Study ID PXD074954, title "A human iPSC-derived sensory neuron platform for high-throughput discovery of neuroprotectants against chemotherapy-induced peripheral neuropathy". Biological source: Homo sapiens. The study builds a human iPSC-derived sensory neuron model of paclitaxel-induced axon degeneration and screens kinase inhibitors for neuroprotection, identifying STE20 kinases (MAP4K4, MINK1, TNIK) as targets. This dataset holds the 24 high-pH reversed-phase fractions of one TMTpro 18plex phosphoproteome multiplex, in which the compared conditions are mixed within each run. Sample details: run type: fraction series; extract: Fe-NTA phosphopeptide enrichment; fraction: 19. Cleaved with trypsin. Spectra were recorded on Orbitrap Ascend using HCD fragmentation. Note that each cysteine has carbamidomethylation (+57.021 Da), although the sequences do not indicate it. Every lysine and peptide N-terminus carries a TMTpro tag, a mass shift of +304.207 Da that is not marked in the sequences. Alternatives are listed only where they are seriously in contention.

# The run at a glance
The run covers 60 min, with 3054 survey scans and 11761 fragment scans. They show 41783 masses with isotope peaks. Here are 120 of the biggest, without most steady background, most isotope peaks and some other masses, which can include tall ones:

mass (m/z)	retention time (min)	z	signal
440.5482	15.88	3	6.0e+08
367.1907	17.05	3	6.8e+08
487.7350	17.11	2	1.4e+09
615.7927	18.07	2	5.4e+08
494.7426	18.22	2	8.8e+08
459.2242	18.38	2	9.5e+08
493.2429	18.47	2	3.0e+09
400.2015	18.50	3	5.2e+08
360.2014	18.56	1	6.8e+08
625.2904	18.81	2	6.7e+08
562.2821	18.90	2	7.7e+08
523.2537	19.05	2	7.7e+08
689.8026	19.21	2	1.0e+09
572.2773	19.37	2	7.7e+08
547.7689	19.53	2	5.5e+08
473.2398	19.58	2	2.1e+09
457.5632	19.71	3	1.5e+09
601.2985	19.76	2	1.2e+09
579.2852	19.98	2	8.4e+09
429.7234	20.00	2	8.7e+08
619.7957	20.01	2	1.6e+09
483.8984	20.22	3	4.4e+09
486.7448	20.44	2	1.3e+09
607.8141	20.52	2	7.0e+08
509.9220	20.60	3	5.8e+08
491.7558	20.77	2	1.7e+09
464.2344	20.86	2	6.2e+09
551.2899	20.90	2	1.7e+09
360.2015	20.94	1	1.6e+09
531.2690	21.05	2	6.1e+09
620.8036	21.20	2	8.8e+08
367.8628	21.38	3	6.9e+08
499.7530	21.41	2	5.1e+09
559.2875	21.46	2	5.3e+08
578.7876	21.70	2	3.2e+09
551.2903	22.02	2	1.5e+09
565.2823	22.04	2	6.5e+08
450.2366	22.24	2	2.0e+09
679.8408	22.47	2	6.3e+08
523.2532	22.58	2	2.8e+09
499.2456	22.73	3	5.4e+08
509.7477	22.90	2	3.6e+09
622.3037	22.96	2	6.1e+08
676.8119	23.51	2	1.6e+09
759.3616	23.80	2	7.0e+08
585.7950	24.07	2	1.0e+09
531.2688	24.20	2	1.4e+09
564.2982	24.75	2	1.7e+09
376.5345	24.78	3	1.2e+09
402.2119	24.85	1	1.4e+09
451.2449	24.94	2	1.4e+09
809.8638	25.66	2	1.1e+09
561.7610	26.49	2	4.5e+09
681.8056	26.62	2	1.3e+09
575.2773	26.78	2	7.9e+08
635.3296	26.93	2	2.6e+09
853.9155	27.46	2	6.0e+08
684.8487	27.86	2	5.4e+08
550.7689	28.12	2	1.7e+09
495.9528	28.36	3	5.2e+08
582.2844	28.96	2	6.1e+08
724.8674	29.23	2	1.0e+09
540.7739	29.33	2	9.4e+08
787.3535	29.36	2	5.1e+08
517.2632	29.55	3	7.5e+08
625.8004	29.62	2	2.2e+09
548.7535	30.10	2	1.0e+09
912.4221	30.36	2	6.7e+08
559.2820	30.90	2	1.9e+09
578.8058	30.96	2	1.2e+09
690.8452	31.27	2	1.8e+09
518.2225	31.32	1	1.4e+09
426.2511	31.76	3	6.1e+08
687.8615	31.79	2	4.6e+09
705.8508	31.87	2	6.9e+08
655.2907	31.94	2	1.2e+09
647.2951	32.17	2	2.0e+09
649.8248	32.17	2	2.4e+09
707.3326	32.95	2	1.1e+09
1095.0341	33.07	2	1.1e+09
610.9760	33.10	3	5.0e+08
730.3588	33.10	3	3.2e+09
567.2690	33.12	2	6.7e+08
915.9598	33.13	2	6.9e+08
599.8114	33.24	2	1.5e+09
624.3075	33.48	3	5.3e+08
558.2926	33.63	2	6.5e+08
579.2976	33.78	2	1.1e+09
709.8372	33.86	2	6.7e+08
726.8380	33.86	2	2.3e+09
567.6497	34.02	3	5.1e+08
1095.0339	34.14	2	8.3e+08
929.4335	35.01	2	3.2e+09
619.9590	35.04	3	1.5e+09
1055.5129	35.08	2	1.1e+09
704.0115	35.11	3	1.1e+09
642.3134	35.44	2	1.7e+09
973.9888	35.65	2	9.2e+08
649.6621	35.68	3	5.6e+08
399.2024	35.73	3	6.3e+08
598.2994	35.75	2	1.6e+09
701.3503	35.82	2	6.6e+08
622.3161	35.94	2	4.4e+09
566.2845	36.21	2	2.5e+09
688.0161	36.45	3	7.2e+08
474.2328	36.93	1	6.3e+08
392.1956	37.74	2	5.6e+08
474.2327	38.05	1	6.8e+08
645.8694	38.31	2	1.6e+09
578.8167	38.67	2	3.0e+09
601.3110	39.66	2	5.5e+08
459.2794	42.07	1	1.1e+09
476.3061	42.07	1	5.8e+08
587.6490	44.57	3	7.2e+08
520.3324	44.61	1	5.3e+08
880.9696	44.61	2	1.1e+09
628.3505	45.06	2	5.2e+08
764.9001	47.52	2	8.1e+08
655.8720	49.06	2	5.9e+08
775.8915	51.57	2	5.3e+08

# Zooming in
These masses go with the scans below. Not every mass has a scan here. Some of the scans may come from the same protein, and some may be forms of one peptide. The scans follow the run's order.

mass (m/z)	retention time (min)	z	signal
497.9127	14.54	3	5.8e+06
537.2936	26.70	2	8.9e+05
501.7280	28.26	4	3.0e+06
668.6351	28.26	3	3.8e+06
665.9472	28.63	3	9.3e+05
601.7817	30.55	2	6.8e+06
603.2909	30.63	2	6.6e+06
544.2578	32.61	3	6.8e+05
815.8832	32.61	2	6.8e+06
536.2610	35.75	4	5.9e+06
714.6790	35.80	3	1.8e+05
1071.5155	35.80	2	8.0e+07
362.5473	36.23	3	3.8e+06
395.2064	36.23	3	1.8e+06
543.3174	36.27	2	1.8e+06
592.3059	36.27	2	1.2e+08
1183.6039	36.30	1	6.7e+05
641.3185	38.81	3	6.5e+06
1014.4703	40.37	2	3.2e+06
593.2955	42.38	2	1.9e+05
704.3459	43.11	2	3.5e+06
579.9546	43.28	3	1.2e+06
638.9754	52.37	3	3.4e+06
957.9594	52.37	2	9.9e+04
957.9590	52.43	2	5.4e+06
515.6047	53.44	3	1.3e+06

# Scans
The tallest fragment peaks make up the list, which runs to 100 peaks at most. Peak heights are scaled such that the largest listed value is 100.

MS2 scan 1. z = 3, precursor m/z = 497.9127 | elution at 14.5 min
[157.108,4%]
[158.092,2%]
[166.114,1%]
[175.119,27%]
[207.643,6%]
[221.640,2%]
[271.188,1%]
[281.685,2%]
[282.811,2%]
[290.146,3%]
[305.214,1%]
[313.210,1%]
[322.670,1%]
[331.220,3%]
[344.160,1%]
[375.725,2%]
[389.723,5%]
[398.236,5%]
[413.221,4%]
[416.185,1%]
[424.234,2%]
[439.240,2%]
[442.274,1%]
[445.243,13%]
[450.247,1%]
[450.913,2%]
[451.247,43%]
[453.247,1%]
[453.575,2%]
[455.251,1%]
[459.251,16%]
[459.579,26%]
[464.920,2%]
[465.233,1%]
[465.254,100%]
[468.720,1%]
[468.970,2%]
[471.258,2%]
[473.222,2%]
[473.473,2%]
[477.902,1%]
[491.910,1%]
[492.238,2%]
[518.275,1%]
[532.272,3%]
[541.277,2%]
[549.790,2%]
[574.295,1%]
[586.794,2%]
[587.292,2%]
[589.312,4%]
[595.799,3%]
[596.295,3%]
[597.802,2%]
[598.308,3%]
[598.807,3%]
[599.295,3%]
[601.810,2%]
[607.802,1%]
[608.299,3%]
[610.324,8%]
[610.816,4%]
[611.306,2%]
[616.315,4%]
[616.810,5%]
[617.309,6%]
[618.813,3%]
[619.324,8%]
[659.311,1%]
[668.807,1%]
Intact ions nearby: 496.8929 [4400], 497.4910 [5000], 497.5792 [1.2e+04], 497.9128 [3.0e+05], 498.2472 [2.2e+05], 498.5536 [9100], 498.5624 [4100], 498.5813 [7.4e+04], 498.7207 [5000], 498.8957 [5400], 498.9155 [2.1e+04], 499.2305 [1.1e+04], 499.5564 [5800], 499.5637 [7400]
Sequence: TRSES(ph)SERR
Chance of being right: 0.80
Runners-up: TRS(ph)ESSERR (0.05)
The peaks do not settle the modification site.
Source protein: RNA-binding protein 27 (RBM27, Q9P2N5)
Peak labels for the first candidate:
175.119 y1
331.220 y2
166.114 y2++
281.685 b2++
389.723 b4++
473.222 b5++
659.311 b8++
157.108 y1-H2O
158.092 y1-NH3
313.210 y2-H2O
616.315 y5-H3PO4
424.234 b5-H3PO4++
532.272 b7-H3PO4++
610.324 b8-H3PO4++
465.254 precursor-H3PO4+++
491.910 precursor-H2O+++
492.238 precursor-NH3+++
305.214 tag ion

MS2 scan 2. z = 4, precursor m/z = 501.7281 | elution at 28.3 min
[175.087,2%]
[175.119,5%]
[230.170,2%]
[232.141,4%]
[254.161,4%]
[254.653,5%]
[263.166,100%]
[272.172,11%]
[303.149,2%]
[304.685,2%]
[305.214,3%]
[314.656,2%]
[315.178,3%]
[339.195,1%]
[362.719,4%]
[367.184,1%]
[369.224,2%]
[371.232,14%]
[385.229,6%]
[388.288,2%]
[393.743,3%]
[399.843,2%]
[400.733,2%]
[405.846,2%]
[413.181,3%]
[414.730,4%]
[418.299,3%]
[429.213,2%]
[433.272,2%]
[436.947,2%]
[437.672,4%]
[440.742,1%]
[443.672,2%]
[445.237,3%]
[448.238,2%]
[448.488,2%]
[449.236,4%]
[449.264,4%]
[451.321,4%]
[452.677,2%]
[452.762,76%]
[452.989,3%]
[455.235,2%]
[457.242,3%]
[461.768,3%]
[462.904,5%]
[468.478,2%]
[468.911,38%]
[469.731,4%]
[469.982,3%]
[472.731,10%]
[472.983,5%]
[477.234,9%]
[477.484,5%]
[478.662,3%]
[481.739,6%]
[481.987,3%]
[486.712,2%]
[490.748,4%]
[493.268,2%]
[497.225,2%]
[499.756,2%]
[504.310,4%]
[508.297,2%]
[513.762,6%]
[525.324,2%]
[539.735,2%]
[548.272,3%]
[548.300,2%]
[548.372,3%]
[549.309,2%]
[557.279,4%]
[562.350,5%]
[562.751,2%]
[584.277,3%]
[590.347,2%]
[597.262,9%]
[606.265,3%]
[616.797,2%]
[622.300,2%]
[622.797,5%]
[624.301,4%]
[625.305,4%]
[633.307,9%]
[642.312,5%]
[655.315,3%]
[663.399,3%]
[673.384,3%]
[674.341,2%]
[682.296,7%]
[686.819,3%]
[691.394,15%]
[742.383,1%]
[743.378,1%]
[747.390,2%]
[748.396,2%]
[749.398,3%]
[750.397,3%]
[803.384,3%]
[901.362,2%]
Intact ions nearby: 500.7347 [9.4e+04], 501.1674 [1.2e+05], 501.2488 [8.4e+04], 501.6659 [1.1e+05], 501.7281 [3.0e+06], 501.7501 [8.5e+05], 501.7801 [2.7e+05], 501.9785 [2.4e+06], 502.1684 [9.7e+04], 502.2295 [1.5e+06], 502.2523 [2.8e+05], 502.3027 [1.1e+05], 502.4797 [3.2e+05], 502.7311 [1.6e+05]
Sequence: LSGEHS(ph)ESST(ph)PRPR
Chance of being right: 0.90
Source protein: Pogo transposable element with ZNF domain (POGZ, Q7Z3K3)
Peak labels:
175.119 y1
272.172 y2
525.324 y4
263.166 y4++
418.299 b1
562.350 b3
691.394 b4
414.730 b5++
562.751 b7++
606.265 b8++
254.161 y2-H2O
508.297 y4-NH3
254.653 y4-NH3++
304.685 y5-H3PO4++
539.735 y9-H3PO4++
673.384 b4-H2O
449.236 b6-H3PO4++
513.762 b7-H3PO4++
557.279 b8-H3PO4++
597.262 b8-H2O++
663.399 a4
477.234 precursor-H3PO4++++
497.225 precursor-H2O++++
305.214 tag ion
477.484 precursor-H3PO4++++ 13C

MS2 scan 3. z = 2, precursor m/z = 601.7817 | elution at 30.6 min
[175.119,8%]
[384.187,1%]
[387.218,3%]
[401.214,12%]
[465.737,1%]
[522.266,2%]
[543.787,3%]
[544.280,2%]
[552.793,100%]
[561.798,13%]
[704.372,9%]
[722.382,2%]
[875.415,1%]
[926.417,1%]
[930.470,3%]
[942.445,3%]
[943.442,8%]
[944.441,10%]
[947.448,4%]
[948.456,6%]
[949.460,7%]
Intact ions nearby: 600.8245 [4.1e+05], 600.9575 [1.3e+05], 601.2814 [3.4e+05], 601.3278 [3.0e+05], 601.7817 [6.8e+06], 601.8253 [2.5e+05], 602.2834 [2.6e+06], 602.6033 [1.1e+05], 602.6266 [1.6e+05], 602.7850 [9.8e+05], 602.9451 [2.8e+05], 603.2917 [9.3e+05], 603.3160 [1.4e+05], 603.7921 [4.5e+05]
Sequence: GCLS(ph)PER
Chance of being right: 0.95
Source protein: Stomatin-like protein 1 (STOML1, Q9UBI4)
Peak labels:
175.119 y1
401.214 y3
522.266 b2
384.187 y3-NH3
704.372 b4-H3PO4
930.470 b6-H3PO4
552.793 precursor-H3PO4++

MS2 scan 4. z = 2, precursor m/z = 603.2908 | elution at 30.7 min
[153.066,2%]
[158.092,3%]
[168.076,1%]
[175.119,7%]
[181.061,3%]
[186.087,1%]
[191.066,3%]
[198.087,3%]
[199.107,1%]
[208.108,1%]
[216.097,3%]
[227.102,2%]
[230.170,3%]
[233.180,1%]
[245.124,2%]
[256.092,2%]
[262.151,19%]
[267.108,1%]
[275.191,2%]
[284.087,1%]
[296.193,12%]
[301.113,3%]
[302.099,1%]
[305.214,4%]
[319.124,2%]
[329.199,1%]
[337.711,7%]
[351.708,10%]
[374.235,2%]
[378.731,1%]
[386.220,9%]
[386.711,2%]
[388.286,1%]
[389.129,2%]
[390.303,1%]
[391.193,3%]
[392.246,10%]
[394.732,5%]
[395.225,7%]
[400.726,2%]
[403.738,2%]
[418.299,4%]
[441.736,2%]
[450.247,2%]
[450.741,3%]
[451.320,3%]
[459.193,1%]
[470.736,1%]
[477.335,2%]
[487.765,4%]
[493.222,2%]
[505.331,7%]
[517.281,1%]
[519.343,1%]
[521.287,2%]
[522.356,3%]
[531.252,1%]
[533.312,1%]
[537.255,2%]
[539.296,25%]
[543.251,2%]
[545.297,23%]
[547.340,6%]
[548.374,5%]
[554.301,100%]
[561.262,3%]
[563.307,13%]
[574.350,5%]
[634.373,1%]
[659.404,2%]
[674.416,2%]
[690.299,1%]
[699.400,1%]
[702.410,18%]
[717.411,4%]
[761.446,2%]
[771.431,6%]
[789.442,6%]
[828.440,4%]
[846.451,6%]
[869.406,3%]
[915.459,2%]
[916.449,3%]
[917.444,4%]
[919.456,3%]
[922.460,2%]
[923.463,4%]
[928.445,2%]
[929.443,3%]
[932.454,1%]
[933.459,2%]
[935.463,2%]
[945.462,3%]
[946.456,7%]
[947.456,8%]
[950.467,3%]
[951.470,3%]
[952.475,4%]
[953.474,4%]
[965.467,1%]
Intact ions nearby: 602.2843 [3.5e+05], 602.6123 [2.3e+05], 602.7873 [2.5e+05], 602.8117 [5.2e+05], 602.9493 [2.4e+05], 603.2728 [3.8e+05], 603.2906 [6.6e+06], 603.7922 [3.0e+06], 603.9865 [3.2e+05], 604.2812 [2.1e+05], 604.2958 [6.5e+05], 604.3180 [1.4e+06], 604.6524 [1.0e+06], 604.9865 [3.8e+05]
Sequence: LEST(ph)ESR
Chance of being right: 0.85
Runners-up: LES(ph)TESR (0.10)
The peaks do not settle the modification site.
Source protein: Prelamin-A/C (LMNA, P02545)
Peak labels for the first candidate:
175.119 y1
262.151 y2
391.193 y3
418.299 b1
547.340 b2
634.373 b3
158.092 y1-NH3
245.124 y2-NH3
561.262 y5-H3PO4
690.299 y6-H3PO4
717.411 b4-H3PO4
846.451 b5-H3PO4
390.303 a1
519.343 a2
554.301 precursor-H3PO4++
305.214 tag ion

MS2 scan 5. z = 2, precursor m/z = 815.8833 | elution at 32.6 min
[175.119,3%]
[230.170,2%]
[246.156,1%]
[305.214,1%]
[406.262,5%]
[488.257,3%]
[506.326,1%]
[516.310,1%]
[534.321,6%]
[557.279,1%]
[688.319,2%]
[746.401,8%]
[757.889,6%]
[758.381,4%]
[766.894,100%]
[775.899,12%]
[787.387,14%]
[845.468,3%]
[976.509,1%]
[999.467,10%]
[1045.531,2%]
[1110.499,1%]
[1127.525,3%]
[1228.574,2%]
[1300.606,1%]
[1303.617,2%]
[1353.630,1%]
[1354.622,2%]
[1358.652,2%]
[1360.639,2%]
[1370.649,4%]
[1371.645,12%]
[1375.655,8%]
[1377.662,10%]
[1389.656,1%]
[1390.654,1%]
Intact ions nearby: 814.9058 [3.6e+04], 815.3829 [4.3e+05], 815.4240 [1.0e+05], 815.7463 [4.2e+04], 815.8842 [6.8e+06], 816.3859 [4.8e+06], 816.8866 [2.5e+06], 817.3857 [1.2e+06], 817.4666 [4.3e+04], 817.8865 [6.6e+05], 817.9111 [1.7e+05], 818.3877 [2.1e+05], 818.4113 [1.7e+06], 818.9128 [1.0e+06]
Sequence: TQPDVMS(ph)QNAR
Chance of being right: 0.99
Source protein: Serine/threonine-protein kinase SMG1 (SMG1, Q96Q15)
Peak labels:
175.119 y1
246.156 y2
488.257 y4
406.262 b1
534.321 b2
746.401 b4
845.468 b5
976.509 b6
557.279 y5-H3PO4
688.319 y6-H3PO4
787.387 y7-H3PO4
999.467 y9-H3PO4
1127.525 y10-H3PO4
516.310 b2-H2O
1045.531 b7-H3PO4
506.326 a2
766.894 precursor-H3PO4++
305.214 tag ion

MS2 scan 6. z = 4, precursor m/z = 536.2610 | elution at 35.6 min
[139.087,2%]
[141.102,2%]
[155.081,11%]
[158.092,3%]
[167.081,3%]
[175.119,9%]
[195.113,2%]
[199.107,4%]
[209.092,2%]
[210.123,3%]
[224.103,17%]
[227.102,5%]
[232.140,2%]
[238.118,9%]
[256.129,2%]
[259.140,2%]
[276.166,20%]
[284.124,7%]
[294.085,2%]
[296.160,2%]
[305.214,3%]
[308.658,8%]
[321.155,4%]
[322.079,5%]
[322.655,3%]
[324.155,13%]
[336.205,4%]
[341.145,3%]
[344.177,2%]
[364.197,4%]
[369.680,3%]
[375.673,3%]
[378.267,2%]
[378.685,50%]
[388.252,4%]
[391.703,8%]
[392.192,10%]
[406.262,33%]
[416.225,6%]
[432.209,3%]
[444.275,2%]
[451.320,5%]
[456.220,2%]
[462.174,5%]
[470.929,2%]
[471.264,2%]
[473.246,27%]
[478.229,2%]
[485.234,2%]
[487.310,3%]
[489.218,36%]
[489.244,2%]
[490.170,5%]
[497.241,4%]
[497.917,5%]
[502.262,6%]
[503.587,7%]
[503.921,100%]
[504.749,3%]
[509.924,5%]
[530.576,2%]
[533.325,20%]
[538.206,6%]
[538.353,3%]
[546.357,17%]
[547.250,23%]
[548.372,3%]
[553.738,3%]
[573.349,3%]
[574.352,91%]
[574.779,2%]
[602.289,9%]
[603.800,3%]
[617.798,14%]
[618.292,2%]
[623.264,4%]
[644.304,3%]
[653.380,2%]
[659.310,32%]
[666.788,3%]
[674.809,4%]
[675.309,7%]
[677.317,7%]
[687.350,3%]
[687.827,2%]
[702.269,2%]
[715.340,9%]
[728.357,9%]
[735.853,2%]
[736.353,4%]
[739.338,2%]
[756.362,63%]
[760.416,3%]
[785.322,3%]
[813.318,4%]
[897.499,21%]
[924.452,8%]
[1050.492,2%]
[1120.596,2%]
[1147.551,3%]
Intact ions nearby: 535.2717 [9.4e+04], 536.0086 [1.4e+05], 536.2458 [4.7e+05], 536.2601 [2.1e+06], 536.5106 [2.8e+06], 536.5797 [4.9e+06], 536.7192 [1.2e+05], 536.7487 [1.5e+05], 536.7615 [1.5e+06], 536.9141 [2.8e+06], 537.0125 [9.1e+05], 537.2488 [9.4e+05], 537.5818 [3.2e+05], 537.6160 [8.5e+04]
Sequence: TPAPPEPGS(ph)PAPGEGPSGR
Chance of being right: 0.99
Source protein: TCF3 fusion partner (TFPT, P0C1Z6)
Peak labels:
175.119 y1
232.140 y2
416.225 y4
473.246 y5
602.289 y6
659.310 y7
756.362 y8
378.685 y8++
924.452 y10
623.264 y13++
406.262 b1
574.352 b3
897.499 b6
158.092 y1-NH3
456.220 y5-NH3
321.155 y7-H2O++
739.338 y8-NH3
369.680 y8-H2O++
497.241 y11-H3PO4++
1050.492 y12-H3PO4
1147.551 y13-H3PO4
735.853 y16-H3PO4++
1120.596 b9-H3PO4
378.267 a1
546.357 a3
155.081 internal PG
195.113 internal PP
199.107 internal PE-CO
209.092 internal PE-H2O
227.102 internal PE
284.124 internal EPG
322.079 internal PGS(ph)
324.155 internal PPE
341.145 internal PGEG
478.229 internal PPEPG
490.170 internal PGS(ph)PA
305.214 tag ion

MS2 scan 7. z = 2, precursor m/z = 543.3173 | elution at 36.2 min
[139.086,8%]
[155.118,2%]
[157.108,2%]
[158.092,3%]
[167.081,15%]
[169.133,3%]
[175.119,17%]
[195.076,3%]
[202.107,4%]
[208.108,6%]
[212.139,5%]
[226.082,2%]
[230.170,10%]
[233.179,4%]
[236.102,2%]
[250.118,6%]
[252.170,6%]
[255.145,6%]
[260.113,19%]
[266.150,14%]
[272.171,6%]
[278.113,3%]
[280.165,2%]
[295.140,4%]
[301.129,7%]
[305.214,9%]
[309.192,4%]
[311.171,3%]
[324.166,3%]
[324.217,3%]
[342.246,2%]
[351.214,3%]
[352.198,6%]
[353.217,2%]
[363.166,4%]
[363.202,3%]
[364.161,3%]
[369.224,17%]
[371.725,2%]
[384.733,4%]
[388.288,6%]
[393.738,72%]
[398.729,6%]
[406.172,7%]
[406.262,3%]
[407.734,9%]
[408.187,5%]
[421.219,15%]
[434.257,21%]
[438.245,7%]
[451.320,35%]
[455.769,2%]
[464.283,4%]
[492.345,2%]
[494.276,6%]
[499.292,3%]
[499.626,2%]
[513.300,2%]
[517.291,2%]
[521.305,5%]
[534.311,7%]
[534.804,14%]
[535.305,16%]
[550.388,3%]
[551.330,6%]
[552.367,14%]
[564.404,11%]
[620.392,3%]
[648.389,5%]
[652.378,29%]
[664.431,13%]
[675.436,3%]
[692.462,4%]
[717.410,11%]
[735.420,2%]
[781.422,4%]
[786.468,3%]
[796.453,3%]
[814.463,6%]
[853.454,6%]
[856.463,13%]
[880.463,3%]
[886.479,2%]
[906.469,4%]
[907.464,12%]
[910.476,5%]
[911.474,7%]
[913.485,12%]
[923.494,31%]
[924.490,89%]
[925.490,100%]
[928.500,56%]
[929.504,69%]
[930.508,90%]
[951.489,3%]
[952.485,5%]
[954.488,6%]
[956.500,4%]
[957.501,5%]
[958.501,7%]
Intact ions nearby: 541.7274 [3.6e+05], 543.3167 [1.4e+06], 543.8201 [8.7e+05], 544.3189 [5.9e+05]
Sequence: ETLS(-h2o)PPR
Chance of being right: 0.90
Source protein: TCF3 fusion partner (TFPT, P0C1Z6)
Peak labels:
175.119 y1
272.171 y2
369.224 y3
438.245 y4
551.330 y5
652.378 y6
434.257 b1
535.305 b2
648.389 b3
717.410 b4
814.463 b5
157.108 y1-H2O
158.092 y1-NH3
255.145 y2-NH3
351.214 y3-H2O
352.198 y3-NH3
421.219 y4-NH3
517.291 b2-H2O
796.453 b5-H2O
406.262 a1
620.392 a3
786.468 a5
534.311 precursor-H2O++
534.804 precursor-NH3++
305.214 tag ion

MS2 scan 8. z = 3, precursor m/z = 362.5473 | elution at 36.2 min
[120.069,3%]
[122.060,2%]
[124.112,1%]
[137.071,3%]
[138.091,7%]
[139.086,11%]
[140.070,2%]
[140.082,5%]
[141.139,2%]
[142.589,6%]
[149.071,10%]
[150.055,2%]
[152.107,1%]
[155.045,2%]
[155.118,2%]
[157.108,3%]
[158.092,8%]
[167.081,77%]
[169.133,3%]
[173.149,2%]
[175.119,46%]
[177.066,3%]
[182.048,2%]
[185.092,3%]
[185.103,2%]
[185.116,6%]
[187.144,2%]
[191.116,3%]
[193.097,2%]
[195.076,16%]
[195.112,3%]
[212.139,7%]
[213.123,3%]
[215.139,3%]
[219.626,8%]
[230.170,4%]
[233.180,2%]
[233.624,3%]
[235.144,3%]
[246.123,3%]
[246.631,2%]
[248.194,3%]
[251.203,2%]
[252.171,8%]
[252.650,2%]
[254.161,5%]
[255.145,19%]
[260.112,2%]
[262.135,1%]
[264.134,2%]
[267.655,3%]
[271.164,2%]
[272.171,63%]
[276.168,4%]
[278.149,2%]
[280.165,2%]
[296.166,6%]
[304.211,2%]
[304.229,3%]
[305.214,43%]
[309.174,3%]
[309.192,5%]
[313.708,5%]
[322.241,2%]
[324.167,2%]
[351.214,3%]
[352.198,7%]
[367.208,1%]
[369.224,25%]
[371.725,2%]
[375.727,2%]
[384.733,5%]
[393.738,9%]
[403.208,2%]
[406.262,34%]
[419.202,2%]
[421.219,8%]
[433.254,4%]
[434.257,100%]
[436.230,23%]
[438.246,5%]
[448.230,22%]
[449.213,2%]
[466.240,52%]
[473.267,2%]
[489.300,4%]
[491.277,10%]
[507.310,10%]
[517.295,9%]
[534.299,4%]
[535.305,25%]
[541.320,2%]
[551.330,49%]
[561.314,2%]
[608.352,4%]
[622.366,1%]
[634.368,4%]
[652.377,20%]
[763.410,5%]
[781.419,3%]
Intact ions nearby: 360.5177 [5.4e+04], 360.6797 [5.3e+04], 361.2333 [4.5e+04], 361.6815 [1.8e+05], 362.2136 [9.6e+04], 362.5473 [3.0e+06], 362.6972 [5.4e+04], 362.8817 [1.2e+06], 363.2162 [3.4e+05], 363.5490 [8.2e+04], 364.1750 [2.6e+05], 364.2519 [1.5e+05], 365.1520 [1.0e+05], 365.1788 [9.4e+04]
Same neutral mass as scan 7, in a different charge state and at about the same time. Shared peaks include that scan's b1, b2, y1, y2, y3, y4, y5 and y6.
Sequence: ETLS(-h2o)PPR
Chance of being right: 0.90
Source protein: TCF3 fusion partner (TFPT, P0C1Z6)
Peak labels:
175.119 y1
272.171 y2
369.224 y3
185.116 y3++
438.246 y4
219.626 y4++
551.330 y5
276.168 y5++
652.377 y6
434.257 b1
535.305 b2
157.108 y1-H2O
158.092 y1-NH3
254.161 y2-H2O
255.145 y2-NH3
351.214 y3-H2O
352.198 y3-NH3
421.219 y4-NH3
534.299 y5-NH3
267.655 y5-NH3++
634.368 y6-H2O
517.295 b2-H2O
406.262 a1
507.310 a2
139.086 internal S(-h2o)P-CO
149.071 internal S(-h2o)P-H2O
167.081 internal S(-h2o)P
187.144 internal TL-CO
195.112 internal PP
215.139 internal TL
246.123 internal S(-h2o)PP-H2O
264.134 internal S(-h2o)PP
280.165 internal LS(-h2o)P
305.214 tag ion

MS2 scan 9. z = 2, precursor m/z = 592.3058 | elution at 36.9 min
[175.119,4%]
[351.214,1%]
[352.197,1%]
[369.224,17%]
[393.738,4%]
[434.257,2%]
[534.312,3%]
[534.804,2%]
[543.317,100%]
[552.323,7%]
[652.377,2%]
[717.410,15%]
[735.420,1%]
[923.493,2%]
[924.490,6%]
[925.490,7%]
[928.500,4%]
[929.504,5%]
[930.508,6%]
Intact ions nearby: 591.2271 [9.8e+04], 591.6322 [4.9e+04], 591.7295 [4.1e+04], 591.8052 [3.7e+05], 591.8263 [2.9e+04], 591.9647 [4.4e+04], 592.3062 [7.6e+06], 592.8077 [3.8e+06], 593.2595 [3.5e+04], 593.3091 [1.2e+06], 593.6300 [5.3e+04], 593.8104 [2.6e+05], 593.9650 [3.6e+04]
Compared with scan 8, the neutral mass is about 97.98 Da heavier. Recurring here: that scan's b1, y1 and y3.
Sequence: ETLS(ph)PPR
Chance of being right: 0.85
Runners-up: ET(ph)LSPPR (0.05)
The peaks do not settle the modification site.
Source protein: TCF3 fusion partner (TFPT, P0C1Z6)
Peak labels for the first candidate:
175.119 y1
369.224 y3
434.257 b1
351.214 y3-H2O
352.197 y3-NH3
652.377 y6-H3PO4
717.410 b4-H3PO4
543.317 precursor-H3PO4++

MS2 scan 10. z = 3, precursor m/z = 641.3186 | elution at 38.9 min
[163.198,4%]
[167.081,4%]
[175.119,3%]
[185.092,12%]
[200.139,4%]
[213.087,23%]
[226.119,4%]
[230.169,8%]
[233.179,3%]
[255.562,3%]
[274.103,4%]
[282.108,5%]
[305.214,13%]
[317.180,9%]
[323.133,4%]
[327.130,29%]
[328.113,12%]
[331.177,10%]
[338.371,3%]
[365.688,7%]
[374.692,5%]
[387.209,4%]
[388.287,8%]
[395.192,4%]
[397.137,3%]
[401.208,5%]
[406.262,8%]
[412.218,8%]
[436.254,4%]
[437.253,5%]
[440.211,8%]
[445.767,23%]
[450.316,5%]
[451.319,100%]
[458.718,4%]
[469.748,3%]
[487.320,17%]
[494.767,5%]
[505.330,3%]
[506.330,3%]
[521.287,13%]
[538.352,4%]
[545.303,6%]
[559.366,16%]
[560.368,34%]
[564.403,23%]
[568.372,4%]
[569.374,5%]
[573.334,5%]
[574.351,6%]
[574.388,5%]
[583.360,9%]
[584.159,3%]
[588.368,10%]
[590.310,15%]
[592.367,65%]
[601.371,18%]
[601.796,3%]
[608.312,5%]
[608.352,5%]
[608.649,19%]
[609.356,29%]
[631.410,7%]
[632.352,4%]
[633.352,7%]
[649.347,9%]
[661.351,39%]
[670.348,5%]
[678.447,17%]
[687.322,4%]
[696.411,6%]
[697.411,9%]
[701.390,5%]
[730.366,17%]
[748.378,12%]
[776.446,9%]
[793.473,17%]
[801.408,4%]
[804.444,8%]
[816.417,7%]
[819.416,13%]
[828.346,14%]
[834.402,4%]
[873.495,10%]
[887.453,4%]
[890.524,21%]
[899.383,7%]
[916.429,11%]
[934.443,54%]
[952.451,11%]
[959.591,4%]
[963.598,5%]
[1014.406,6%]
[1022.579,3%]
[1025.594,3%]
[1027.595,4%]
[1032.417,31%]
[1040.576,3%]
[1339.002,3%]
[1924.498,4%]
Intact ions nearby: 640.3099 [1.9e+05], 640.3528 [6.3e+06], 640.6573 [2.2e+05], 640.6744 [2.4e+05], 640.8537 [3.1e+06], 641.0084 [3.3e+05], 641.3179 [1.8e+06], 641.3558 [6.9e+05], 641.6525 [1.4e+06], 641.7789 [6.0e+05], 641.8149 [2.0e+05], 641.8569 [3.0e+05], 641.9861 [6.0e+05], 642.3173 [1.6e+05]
Sequence: TDS(ph)ASADPDNLK
Chance of being right: 0.98
Source protein: Serine/threonine-protein kinase SMG1 (SMG1, Q96Q15)
Peak labels:
451.319 y1
564.403 y2
678.447 y3
793.473 y4
890.524 y5
445.767 y5++
406.262 b1
521.287 b2
1032.417 b7
776.446 y4-NH3
873.495 y5-NH3
437.253 y5-NH3++
494.767 y6-NH3++
590.310 b3-H3PO4
661.351 b4-H3PO4
748.378 b5-H3PO4
828.346 b5-H2O
819.416 b6-H3PO4
899.383 b6-H2O
934.443 b7-H3PO4
1014.406 b7-H2O
185.092 internal DP-CO
213.087 internal DP
274.103 internal SAD
327.130 internal PDN
328.113 internal DPD
440.211 internal PDNL
305.214 tag ion

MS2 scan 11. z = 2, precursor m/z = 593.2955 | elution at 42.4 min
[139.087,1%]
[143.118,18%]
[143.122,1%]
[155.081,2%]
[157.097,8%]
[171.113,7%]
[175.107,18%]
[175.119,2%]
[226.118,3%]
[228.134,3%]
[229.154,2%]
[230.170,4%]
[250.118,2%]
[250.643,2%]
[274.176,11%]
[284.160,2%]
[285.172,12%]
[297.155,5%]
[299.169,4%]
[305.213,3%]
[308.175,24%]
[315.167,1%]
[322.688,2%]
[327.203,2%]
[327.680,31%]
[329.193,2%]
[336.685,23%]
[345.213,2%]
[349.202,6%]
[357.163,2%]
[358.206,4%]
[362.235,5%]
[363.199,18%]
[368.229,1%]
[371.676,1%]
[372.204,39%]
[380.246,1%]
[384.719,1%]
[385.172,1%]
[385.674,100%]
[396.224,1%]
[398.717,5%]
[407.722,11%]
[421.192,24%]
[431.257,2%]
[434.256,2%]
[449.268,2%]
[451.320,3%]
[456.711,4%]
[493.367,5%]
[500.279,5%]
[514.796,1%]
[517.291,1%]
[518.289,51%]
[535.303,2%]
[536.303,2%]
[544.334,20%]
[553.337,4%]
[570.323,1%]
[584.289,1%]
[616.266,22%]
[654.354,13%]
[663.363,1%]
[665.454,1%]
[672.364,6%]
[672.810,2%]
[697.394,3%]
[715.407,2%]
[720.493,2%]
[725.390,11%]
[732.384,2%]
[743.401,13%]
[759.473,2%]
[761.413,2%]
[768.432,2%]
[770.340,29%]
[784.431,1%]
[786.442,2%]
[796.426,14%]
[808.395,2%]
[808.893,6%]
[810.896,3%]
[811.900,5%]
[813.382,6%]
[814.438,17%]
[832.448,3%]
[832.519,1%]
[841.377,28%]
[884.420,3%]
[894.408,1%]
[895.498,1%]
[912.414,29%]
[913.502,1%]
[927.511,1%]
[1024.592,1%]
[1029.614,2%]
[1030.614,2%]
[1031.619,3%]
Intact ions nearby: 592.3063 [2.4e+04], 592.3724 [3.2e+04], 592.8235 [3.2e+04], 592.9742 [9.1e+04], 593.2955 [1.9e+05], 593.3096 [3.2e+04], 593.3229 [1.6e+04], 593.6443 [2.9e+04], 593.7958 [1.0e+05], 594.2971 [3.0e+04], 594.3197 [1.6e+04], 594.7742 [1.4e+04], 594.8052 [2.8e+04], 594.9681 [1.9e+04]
Sequence: no reliable match

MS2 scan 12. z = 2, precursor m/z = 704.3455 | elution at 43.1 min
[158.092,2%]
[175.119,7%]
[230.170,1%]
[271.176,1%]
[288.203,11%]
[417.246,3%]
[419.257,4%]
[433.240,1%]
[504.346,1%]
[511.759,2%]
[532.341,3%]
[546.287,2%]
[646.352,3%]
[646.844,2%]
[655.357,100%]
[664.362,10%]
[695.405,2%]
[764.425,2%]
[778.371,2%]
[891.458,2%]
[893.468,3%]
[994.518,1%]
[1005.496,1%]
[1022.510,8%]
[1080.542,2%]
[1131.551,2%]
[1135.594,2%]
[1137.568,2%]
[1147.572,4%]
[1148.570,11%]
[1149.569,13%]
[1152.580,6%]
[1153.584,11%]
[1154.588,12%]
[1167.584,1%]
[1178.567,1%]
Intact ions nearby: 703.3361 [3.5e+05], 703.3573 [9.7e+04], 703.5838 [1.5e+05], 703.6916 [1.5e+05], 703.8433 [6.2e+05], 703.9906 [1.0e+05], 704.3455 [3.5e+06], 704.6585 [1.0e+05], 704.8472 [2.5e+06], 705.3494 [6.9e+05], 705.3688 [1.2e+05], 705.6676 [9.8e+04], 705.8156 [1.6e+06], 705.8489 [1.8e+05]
Sequence: NIYS(ph)EELR
Chance of being right: 0.99
Source protein: Prelamin-A/C (LMNA, P02545)
Peak labels:
175.119 y1
288.203 y2
417.246 y3
546.287 y4
419.257 b1
532.341 b2
695.405 b3
158.092 y1-NH3
271.176 y2-NH3
778.371 y6-H3PO4
891.458 y7-H3PO4
764.425 b4-H3PO4
893.468 b5-H3PO4
1022.510 b6-H3PO4
1135.594 b7-H3PO4
504.346 a2
655.357 precursor-H3PO4++

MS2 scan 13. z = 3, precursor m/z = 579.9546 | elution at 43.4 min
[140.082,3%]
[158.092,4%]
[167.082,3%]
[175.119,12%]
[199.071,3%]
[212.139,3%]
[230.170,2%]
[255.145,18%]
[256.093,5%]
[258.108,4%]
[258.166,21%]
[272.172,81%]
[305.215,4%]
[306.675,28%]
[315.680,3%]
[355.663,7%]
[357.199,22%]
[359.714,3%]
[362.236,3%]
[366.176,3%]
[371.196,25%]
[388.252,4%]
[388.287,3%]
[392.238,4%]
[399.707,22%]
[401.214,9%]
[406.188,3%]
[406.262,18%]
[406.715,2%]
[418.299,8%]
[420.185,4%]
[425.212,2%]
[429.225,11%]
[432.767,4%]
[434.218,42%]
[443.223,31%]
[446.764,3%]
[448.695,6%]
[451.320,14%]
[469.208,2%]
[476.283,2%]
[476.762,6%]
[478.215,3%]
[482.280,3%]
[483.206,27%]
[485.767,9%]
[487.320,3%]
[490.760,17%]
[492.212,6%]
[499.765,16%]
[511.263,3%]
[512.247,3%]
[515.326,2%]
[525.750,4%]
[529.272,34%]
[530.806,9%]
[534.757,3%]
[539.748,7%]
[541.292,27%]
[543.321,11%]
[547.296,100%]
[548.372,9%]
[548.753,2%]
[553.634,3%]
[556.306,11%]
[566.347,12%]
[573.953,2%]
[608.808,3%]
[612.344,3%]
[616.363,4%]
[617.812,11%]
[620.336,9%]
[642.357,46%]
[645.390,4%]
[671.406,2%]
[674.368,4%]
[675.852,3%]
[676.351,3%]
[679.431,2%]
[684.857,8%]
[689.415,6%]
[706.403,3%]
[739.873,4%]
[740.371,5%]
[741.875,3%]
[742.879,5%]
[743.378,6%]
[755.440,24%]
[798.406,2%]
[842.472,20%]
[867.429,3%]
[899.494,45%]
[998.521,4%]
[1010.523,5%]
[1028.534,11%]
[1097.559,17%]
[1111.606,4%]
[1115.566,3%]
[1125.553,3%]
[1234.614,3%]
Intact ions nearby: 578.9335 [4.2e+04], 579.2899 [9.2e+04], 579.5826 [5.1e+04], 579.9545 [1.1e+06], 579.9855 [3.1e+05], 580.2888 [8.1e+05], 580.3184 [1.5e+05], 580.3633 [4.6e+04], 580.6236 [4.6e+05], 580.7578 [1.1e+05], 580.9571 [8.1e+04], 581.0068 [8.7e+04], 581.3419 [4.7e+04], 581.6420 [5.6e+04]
Sequence: THS(ph)EGSLLQEPR
Chance of being right: 0.99
Source protein: Regulator of G-protein signaling 3 (RGS3, P49796)
Peak labels:
175.119 y1
272.172 y2
401.214 y3
529.272 y4
642.357 y5
755.440 y6
842.472 y7
899.494 y8
1028.534 y9
406.262 b1
543.321 b2
355.663 b3++
420.185 b4++
448.695 b5++
492.212 b6++
548.753 b7++
158.092 y1-NH3
255.145 y2-NH3
511.263 y4-H2O
512.247 y4-NH3
1010.523 y9-H2O
1097.559 y10-H3PO4
1234.614 y11-H3PO4
617.812 y11-H3PO4++
612.344 b3-H3PO4
306.675 b3-H3PO4++
371.196 b4-H3PO4++
798.406 b5-H3PO4
399.707 b5-H3PO4++
443.223 b6-H3PO4++
483.206 b6-H2O++
998.521 b7-H3PO4
499.765 b7-H3PO4++
539.748 b7-H2O++
1111.606 b8-H3PO4
556.306 b8-H3PO4++
620.336 b9-H3PO4++
684.857 b10-H3PO4++
515.326 a2
547.296 precursor-H3PO4+++
573.953 precursor-H2O+++
258.108 internal QE
305.215 tag ion

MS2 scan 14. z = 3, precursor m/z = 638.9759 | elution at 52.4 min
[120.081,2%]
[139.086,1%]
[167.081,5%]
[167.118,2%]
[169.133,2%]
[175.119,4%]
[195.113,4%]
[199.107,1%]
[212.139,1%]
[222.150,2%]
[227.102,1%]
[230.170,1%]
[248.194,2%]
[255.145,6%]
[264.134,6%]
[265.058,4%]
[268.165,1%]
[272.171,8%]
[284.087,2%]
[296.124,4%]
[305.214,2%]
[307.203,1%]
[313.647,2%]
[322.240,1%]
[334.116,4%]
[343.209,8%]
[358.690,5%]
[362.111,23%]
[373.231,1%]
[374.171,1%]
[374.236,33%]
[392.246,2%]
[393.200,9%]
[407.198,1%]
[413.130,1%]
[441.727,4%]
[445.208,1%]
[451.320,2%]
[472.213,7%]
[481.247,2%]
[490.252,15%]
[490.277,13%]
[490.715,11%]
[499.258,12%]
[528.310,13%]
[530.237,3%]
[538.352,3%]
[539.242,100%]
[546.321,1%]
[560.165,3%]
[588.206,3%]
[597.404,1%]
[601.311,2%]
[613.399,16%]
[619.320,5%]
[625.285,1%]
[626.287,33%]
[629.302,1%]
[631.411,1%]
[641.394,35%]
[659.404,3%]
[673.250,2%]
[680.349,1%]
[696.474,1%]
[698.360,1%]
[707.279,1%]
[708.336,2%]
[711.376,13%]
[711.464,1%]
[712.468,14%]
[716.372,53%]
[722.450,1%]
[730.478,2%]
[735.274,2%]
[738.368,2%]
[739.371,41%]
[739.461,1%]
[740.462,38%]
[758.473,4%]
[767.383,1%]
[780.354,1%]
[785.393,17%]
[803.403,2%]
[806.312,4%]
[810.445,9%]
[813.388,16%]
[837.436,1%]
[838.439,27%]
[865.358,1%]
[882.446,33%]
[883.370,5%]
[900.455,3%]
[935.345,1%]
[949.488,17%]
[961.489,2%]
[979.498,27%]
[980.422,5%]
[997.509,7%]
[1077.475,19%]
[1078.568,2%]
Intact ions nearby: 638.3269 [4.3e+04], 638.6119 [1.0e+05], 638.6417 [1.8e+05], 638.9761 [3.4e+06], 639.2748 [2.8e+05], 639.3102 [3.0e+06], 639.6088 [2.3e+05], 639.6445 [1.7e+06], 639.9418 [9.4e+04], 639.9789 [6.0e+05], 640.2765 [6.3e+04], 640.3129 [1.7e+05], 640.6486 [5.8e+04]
Sequence: S(ph)PGLVPPS(ph)PEFAPR
Chance of being right: 0.99
Source protein: Zinc finger protein 768 (ZNF768, Q9H5H4)
Peak labels:
175.119 y1
272.171 y2
343.209 y3
490.277 y4
619.320 y5
716.372 y6
358.690 y6++
883.370 y7
980.422 y8
490.715 y8++
1077.475 y9
539.242 y9++
472.213 b1
626.287 b3
739.371 b4
838.439 b5
255.145 y2-NH3
601.311 y5-H2O
698.360 y6-H2O
785.393 y7-H3PO4
865.358 y7-H2O
393.200 y7-H3PO4++
882.446 y8-H3PO4
441.727 y8-H3PO4++
979.498 y9-H3PO4
490.252 y9-H3PO4++
530.237 y9-H2O++
1078.568 y10-H3PO4
528.310 b3-H3PO4
641.394 b4-H3PO4
740.462 b5-H3PO4
711.376 a4
810.445 a5
167.118 internal PP-CO
195.113 internal PP
199.107 internal PE-CO
227.102 internal PE
265.058 internal PS(ph)
268.165 internal PGL
362.111 internal PPS(ph)
374.171 internal PEF
445.208 internal PEFA
588.206 internal PPS(ph)PE
735.274 internal PPS(ph)PEF
120.081 imm. F
305.214 tag ion

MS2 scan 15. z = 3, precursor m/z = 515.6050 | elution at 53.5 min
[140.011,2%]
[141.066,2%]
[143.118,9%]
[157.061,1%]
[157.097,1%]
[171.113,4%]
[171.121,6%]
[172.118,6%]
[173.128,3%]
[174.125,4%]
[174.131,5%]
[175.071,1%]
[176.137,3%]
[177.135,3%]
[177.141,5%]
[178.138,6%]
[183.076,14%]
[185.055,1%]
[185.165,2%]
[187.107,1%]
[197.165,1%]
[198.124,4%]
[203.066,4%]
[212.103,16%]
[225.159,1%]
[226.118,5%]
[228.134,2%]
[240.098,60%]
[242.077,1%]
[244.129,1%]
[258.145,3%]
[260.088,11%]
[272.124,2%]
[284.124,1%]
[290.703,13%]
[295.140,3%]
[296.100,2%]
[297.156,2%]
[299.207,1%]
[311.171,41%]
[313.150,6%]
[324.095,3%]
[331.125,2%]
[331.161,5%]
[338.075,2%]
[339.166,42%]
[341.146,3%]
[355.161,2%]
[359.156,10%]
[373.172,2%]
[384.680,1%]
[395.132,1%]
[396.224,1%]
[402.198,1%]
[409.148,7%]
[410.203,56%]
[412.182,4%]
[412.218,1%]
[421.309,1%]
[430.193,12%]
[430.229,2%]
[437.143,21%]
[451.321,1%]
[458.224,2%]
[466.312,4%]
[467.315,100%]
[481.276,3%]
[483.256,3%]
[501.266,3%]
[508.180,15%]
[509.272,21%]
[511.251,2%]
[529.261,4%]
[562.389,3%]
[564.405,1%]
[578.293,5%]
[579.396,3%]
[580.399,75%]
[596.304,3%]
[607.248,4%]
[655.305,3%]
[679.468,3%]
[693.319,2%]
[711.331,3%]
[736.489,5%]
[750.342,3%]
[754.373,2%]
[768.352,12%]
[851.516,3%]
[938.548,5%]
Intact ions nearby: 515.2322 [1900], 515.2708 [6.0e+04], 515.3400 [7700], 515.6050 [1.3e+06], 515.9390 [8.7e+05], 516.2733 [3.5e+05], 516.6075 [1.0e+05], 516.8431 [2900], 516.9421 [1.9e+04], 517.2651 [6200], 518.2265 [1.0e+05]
Sequence: no confident match

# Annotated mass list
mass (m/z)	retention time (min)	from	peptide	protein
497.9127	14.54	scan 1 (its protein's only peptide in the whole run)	TRSES(ph)SERR (site uncertain)	RBM27 (rests on one peptide)
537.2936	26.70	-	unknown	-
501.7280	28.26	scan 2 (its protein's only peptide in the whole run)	LSGEHS(ph)ESST(ph)PRPR	POGZ (rests on one peptide)
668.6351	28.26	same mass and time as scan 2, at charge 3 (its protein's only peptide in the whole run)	LSGEHS(ph)ESST(ph)PRPR	POGZ (rests on one peptide)
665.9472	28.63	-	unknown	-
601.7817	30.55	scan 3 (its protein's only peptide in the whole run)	GCLS(ph)PER	STOML1 (rests on one peptide)
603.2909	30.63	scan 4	LEST(ph)ESR (site uncertain)	LMNA
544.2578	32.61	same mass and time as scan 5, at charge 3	TQPDVMS(ph)QNAR	SMG1
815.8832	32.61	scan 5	TQPDVMS(ph)QNAR	SMG1
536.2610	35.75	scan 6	TPAPPEPGS(ph)PAPGEGPSGR	TFPT
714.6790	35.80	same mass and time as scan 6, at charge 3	TPAPPEPGS(ph)PAPGEGPSGR	TFPT
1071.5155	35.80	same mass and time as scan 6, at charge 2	TPAPPEPGS(ph)PAPGEGPSGR	TFPT
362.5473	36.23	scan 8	ETLS(-h2o)PPR	TFPT
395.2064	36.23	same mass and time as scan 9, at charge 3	ETLS(ph)PPR (site uncertain)	TFPT
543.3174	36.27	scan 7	ETLS(-h2o)PPR	TFPT
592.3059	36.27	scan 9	ETLS(ph)PPR (site uncertain)	TFPT
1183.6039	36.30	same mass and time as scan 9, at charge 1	ETLS(ph)PPR (site uncertain)	TFPT
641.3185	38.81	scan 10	TDS(ph)ASADPDNLK	SMG1
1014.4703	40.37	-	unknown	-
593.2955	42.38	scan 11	unknown	-
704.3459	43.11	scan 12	NIYS(ph)EELR	LMNA
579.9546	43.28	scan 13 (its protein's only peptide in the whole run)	THS(ph)EGSLLQEPR	RGS3 (rests on one peptide)
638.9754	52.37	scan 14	S(ph)PGLVPPS(ph)PEFAPR	ZNF768
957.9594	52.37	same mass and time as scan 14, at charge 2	S(ph)PGLVPPS(ph)PEFAPR	ZNF768
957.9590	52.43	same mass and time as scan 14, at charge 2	S(ph)PGLVPPS(ph)PEFAPR	ZNF768
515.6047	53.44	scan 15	unknown	-

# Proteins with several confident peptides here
- Scans 4 and 12: 2 peptides of Prelamin-A/C (LMNA, P02545). These scans cover residues 209-216 and 421-427 of its 664 residues.
- Scans 5 and 10: 2 peptides of Serine/threonine-protein kinase SMG1 (SMG1, Q96Q15). These scans cover residues 32-43 and 3550-3560 of its 3661 residues.
- Scans 6, 7, 8 and 9: 2 peptides of TCF3 fusion partner (TFPT, P0C1Z6). These scans cover residues 164-170 and 172-190 of its 253 residues.